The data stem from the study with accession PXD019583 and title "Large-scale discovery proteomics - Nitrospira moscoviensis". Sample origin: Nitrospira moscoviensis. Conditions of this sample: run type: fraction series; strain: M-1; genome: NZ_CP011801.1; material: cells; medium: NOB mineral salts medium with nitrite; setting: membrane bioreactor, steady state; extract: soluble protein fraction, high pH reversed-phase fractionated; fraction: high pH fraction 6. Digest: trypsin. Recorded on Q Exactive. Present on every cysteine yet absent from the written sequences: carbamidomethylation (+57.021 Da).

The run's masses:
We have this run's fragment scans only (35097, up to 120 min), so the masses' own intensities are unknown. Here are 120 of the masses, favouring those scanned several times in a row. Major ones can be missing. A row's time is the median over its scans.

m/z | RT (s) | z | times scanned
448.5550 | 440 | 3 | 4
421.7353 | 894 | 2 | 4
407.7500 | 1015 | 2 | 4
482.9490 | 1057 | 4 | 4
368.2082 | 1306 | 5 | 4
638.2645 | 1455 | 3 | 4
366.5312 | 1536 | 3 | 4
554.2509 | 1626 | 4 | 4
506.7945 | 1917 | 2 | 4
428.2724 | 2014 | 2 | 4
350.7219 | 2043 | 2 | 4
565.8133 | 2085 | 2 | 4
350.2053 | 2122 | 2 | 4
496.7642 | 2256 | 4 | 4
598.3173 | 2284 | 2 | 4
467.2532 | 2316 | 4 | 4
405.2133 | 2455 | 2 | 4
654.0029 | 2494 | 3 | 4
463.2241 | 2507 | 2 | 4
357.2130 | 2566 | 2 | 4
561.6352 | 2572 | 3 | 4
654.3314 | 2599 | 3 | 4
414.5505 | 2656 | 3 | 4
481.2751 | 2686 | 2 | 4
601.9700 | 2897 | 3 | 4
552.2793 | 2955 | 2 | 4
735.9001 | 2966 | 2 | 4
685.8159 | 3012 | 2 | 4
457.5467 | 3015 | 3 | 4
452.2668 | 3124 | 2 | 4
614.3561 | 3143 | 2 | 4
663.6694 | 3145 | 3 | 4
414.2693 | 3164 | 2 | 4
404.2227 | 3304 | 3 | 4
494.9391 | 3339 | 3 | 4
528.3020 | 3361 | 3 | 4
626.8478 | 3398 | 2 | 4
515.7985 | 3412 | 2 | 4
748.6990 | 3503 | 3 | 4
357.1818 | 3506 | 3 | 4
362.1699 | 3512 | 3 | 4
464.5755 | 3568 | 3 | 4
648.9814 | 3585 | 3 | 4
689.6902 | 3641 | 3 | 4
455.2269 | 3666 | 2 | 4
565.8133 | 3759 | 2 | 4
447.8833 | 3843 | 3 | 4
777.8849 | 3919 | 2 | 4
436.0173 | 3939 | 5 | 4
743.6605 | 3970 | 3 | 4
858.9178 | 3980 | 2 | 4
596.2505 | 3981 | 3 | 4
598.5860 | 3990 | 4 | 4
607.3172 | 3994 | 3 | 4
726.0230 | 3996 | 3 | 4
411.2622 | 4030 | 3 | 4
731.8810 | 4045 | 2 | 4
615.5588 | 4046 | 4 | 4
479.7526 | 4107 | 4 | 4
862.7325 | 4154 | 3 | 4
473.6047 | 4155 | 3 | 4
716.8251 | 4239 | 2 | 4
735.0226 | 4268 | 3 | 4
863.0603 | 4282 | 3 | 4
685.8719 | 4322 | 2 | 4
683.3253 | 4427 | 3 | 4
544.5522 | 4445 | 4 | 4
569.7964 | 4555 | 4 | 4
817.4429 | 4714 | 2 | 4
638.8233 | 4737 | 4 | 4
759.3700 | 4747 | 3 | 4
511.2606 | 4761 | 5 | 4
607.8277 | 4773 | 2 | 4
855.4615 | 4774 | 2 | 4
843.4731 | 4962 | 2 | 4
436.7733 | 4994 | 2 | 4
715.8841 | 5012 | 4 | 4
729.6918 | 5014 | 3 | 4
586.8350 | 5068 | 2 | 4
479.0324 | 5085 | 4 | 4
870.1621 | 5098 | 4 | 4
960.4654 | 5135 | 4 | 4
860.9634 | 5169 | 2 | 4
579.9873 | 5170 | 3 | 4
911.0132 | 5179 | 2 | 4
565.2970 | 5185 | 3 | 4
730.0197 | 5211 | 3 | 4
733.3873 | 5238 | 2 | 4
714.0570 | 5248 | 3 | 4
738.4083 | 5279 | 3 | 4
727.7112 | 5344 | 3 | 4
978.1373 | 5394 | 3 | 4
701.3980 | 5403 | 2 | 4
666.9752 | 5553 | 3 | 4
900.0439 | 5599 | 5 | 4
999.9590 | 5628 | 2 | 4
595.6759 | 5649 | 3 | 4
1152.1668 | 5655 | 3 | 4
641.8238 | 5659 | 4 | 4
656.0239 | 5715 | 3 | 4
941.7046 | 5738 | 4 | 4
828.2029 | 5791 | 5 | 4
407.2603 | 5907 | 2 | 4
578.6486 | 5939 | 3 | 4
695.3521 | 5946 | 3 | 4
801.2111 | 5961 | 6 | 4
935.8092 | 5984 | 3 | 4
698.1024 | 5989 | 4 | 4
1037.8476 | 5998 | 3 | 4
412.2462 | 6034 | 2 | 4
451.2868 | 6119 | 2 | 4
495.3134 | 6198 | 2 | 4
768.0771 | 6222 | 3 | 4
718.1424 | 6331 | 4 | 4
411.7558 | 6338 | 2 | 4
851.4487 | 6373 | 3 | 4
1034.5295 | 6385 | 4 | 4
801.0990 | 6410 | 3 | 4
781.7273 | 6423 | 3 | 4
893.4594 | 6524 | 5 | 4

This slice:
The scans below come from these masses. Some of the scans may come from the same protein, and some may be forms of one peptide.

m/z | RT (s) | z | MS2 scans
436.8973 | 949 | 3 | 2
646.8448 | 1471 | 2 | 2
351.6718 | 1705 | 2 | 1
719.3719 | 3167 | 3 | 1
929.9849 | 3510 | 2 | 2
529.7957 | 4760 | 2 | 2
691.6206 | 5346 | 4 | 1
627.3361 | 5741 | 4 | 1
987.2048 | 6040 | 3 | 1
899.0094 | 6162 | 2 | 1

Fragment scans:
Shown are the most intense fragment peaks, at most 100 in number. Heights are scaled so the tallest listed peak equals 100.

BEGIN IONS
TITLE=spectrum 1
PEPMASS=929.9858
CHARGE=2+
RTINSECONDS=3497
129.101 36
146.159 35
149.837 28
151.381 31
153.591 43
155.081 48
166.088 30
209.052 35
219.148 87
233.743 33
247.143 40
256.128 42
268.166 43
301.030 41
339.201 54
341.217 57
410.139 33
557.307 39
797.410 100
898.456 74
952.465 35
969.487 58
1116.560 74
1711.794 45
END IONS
Best match: FVTGPLQFATPEHTSVK
Estimated probability: 0.90
Next best: nothing close
Source protein: DUF5666 domain-containing protein (NITMOv2_4586, A0A0K2GJD1)
Peaks accounted for: 797.410 y7, 898.456 y8, 969.487 y9, 1116.560 y10, 247.143 b2, 129.101 y1-H2O, 952.465 y9-NH3, 219.148 a2, 155.081 GP internal, 256.128 TGP internal, 268.166 GPL internal, 339.201 PLQ internal, 557.307 PLQFA internal

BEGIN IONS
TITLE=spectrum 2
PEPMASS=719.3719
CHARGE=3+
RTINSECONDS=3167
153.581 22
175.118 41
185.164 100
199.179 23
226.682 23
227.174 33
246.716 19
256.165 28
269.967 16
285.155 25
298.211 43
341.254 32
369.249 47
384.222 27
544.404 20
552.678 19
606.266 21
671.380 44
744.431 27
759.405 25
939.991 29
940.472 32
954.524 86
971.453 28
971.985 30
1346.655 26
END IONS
Best match: no confident match

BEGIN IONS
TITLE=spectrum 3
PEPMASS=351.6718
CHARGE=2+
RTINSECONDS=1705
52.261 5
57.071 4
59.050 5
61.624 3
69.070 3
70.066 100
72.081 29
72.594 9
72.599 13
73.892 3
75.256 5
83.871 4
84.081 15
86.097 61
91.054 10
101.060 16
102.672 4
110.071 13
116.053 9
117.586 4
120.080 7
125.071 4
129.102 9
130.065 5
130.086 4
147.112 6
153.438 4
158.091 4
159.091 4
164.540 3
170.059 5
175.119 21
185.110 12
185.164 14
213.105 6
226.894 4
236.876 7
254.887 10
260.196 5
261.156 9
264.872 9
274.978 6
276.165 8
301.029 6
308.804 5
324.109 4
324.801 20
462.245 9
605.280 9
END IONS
Best match: no peptide assigned

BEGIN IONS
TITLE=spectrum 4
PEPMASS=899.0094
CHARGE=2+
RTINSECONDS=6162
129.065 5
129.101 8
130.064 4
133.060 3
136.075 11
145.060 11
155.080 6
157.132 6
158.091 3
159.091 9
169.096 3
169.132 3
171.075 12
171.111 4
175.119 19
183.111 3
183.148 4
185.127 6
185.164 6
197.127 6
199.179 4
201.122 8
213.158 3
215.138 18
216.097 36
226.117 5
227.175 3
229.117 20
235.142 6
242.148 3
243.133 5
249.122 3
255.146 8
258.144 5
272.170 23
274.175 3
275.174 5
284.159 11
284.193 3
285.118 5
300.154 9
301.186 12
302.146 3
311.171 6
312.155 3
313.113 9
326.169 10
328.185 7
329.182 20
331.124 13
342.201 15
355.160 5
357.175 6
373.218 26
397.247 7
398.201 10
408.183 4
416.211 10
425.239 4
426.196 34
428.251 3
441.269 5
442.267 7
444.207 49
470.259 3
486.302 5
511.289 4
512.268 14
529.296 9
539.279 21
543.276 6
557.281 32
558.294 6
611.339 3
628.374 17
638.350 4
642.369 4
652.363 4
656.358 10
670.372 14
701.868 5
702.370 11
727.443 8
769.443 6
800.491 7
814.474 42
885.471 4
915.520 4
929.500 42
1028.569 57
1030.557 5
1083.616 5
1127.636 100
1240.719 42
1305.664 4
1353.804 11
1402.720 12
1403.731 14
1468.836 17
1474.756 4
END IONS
Best match: SGAIDLIVVDSVAALTPR
Estimated probability: 0.99
Next best: nothing close
Source protein: Protein RecA (recA, A0A0K2GE94)
Peaks accounted for: 175.119 y1, 272.170 y2, 373.218 y3, 486.302 y4, 628.374 y6, 727.443 y7, 814.474 y8, 929.500 y9, 1028.569 y10, 1127.636 y11, 1240.719 y12, 1353.804 y13, 1468.836 y14, 145.060 b2, 216.097 b3, 329.182 b4, 444.207 b5, 670.372 b7, 769.443 b8, 158.091 y1-NH3, 255.146 y2-NH3, 311.171 b4-H2O, 426.196 b5-H2O, 539.279 b6-H2O, 652.363 b7-H2O, 301.186 a4, 416.211 a5, 129.065 GA internal, 157.132 AI-CO internal, 171.111 VA internal, 185.127 AI internal, 185.164 IV-CO internal, 197.127 LT-H2O internal, 199.179 LI-CO internal, 201.122 ID-CO internal, 213.158 IV internal, 215.138 LT internal, 227.175 LI internal, 229.117 ID internal, 242.148 GAI internal, 258.144 SVA internal, 300.154 AID internal, 342.201 IDL internal, 357.175 GAID internal, 441.269 DLIV internal

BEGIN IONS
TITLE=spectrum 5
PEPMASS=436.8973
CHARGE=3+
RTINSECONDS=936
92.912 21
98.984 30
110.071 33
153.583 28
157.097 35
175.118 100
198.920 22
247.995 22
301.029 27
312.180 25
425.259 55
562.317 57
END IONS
Best match: VGQTM[Oxidation]TLHIHR
Estimated probability: 0.99
Next best: nothing close
Source protein: DUF5666 domain-containing protein (NITMOv2_4586, A0A0K2GJD1)
Peaks accounted for: 175.118 y1, 312.180 y2, 425.259 y3, 562.317 y4, 157.097 b2, 110.071 imm. H

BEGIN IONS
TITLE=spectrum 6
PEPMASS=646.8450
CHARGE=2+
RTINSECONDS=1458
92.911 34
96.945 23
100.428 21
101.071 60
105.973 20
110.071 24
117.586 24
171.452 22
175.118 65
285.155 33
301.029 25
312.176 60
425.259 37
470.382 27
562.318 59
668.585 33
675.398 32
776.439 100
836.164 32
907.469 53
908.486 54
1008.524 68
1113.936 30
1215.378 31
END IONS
Against scan 5, the neutral mass is about 15.99 Da lighter. Shared peaks include that scan's y1, y2, y3 and y4.
Best match: VGQTMTLHIHR
Estimated probability: 0.99
Next best: nothing close
Source protein: DUF5666 domain-containing protein (NITMOv2_4586, A0A0K2GJD1)
Peaks accounted for: 175.118 y1, 312.176 y2, 425.259 y3, 562.318 y4, 675.398 y5, 776.439 y6, 1008.524 y8, 285.155 b3, 101.071 imm. Q, 110.071 imm. H

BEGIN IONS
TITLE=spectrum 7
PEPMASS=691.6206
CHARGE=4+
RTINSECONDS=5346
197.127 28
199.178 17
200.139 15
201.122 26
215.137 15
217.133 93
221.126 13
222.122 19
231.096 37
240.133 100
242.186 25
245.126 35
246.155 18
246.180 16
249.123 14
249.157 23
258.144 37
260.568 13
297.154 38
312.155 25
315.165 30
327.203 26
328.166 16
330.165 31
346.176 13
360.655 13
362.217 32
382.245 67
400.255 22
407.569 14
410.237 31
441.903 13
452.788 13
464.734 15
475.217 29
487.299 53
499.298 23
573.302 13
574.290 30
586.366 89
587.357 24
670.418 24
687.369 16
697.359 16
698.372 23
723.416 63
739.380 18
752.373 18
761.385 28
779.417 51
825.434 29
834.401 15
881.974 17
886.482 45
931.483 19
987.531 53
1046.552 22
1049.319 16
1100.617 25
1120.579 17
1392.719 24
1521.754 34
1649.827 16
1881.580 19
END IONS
Best match: EKGIPFTEVLKEYELTYHVQLAR
Estimated probability: 0.99
Next best: nothing close
Source protein: Uncharacterized protein (NITMOv2_1737, A0A0K2GC16)
Peaks accounted for: 246.155 y2, 487.299 y4, 586.366 y5, 723.416 y6, 362.217 y6++, 886.482 y7, 987.531 y8, 1100.617 y9, 1392.719 y11, 1521.754 y12, 761.385 y12++, 825.434 y13++, 881.974 y14++, 1046.552 y17++, 779.417 y19+++, 258.144 b2, 315.165 b3, 752.373 y12-H2O++, 240.133 b2-H2O, 297.154 b3-H2O, 410.237 b4-H2O, 687.369 prec-NH3++++, 197.127 LT-H2O internal, 215.137 LT internal, 217.133 PF-CO internal, 221.126 FT-CO internal, 231.096 TE internal, 242.186 LK internal, 245.126 PF internal, 249.123 FT internal, 312.155 TEV-H2O internal, 328.166 PFT-H2O internal, 330.165 TEV internal, 346.176 PFT internal, 475.217 PFTE internal

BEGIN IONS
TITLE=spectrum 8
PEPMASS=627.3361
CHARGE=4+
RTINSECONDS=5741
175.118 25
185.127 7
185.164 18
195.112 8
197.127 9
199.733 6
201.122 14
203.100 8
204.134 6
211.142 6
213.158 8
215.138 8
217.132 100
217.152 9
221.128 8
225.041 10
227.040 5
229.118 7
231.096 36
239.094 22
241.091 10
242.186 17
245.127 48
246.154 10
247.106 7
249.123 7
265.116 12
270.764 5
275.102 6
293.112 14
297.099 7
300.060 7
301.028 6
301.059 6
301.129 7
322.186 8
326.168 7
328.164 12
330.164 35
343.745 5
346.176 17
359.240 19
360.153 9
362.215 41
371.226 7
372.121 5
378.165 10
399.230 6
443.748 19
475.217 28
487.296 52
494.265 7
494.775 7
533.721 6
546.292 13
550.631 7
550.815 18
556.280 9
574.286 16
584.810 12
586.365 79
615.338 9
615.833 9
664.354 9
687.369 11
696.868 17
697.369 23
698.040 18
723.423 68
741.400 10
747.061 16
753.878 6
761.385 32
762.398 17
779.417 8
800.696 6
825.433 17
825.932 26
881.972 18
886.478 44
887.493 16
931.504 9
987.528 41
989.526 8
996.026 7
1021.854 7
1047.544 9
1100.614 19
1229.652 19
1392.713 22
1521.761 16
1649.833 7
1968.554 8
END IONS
Relative to scan 7, the neutral mass is about 257.14 Da lighter. Recurring here: that scan's y8, y9, y11, y12, y12++, y13++, y14++ and y19+++.
Best match: GIPFTEVLKEYELTYHVQLAR
Estimated probability: 0.99
Next best: nothing close
Source protein: Uncharacterized protein (NITMOv2_1737, A0A0K2GC16)
Peaks accounted for: 175.118 y1, 246.154 y2, 359.240 y3, 487.296 y4, 586.365 y5, 723.423 y6, 362.215 y6++, 886.478 y7, 443.748 y7++, 987.528 y8, 494.265 y8++, 1100.614 y9, 550.815 y9++, 1229.652 y10, 615.338 y10++, 1392.713 y11, 696.868 y11++, 1521.761 y12, 761.385 y12++, 1649.833 y13, 825.433 y13++, 550.631 y13+++, 881.972 y14++, 931.504 y15++, 996.026 y16++, 664.354 y16+++, 698.040 y17+++, 747.061 y18+++, 779.417 y19+++, 584.810 y19++++, 185.127 LA internal, 185.164 VL-CO internal, 197.127 LT-H2O internal, 201.122 EV-CO internal, 203.100 TE-CO internal, 211.142 IP internal, 213.158 VL internal, 215.138 LT internal, 217.132 PF-CO internal, 221.128 FT-CO internal, 229.118 EV internal, 231.096 TE internal, 242.186 LK internal, 245.127 PF internal, 247.106 TY-H2O internal, 249.123 FT internal, 265.116 TY internal, 275.102 EY-H2O internal, 293.112 EY internal, 301.129 YH internal, 328.164 PFT-H2O internal, 330.164 TEV internal, 346.176 PFT internal, 360.153 FTE-H2O internal, 371.226 LKE internal, 378.165 FTE internal, 475.217 PFTE internal, 574.286 PFTEV internal, 687.369 PFTEVL internal, 697.369 y11++ isotope, 825.932 y13++ isotope

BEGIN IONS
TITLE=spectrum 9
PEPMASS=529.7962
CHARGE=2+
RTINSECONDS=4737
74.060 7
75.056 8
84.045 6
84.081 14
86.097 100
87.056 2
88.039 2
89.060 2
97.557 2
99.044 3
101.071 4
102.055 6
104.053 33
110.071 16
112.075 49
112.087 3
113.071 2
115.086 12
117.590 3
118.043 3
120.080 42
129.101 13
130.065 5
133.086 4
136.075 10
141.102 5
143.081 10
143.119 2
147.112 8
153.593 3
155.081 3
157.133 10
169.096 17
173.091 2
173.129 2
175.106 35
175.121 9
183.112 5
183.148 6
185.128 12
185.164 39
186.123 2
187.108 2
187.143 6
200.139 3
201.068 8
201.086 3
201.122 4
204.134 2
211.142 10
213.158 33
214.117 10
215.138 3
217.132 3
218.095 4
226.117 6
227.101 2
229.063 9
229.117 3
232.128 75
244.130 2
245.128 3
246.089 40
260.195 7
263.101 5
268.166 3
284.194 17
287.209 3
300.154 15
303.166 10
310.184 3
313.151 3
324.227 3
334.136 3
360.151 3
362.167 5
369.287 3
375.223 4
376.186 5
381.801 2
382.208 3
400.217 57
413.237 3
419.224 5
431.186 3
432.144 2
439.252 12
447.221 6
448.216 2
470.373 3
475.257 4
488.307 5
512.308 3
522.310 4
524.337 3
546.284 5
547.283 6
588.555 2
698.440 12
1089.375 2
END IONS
Best match: no reliable match

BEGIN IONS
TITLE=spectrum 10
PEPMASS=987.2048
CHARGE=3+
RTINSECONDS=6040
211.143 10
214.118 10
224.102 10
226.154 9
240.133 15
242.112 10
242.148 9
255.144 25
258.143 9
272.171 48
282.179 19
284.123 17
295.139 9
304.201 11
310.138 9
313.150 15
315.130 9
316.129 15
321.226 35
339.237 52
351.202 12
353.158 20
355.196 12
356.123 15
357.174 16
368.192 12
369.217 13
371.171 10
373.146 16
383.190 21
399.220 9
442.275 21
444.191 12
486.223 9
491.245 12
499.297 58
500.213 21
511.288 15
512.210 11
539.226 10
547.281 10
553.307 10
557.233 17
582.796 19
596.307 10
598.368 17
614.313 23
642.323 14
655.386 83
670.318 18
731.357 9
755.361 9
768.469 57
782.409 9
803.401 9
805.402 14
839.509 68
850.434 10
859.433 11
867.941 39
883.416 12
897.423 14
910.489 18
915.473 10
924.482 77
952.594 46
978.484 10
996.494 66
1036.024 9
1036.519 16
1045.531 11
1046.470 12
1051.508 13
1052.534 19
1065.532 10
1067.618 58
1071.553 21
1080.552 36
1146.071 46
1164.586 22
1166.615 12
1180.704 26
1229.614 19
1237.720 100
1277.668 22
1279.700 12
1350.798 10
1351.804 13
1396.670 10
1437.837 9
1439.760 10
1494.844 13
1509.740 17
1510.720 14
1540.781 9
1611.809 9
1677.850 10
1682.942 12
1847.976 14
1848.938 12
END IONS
Best match: LGADEKPADVPAISTGSLGLDIALGVGGLPR
Estimated probability: 0.99
Next best: nothing close
Source protein: Protein RecA (recA, A0A0K2GE94)
Peaks accounted for: 272.171 y2, 442.275 y4, 499.297 y5, 598.368 y6, 655.386 y7, 768.469 y8, 839.509 y9, 952.594 y10, 1067.618 y11, 1180.704 y12, 1237.720 y13, 1350.798 y14, 1437.837 y15, 1494.844 y16, 1682.942 y18, 242.148 b3, 357.174 b4, 486.223 b5, 614.313 b6, 782.409 b8, 897.423 b9, 996.494 b10, 547.281 b11++, 1164.586 b12, 582.796 b12++, 1277.668 b13, 805.402 b17++, 255.144 y2-NH3, 596.307 b6-H2O, 383.190 b8-NH3++, 978.484 b10-H2O, 1052.534 b22-NH3++, 211.143 LP internal, 214.118 GVG internal, 226.154 KP internal, 240.133 EK-H2O internal, 258.143 EK internal, 282.179 PAI internal, 284.123 PAD internal, 355.196 EKP internal, 399.220 LGLD internal, 1351.804 y14 isotope

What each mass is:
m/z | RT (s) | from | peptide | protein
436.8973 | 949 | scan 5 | VGQTM[Oxidation]TLHIHR | DUF5666 domain-containing protein (A0A0K2GJD1)
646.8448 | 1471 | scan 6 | VGQTMTLHIHR | DUF5666 domain-containing protein (A0A0K2GJD1)
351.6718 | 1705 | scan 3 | unknown | -
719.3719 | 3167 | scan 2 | unknown | -
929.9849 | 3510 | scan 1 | FVTGPLQFATPEHTSVK | DUF5666 domain-containing protein (A0A0K2GJD1)
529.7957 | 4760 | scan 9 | unknown | -
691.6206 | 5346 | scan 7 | EKGIPFTEVLKEYELTYHVQLAR | Uncharacterized protein (A0A0K2GC16)
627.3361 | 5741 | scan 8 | GIPFTEVLKEYELTYHVQLAR | Uncharacterized protein (A0A0K2GC16)
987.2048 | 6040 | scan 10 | LGADEKPADVPAISTGSLGLDIALGVGGLPR | recA
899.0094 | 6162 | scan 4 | SGAIDLIVVDSVAALTPR | recA

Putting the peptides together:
- Scans 1, 5 and 6: 2 peptides of DUF5666 domain-containing protein (NITMOv2_4586, A0A0K2GJD1). These scans cover residues 237-247 and 266-282 of its 327 residues.
- Scans 4 and 10: 2 peptides of Protein RecA (recA, A0A0K2GE94). These scans cover residues 30-60 and 137-154 of its 357 residues.
- Scans 7 and 8: 2 peptides of Uncharacterized protein (NITMOv2_1737, A0A0K2GC16). These scans cover residues 52-74 of its 74 residues.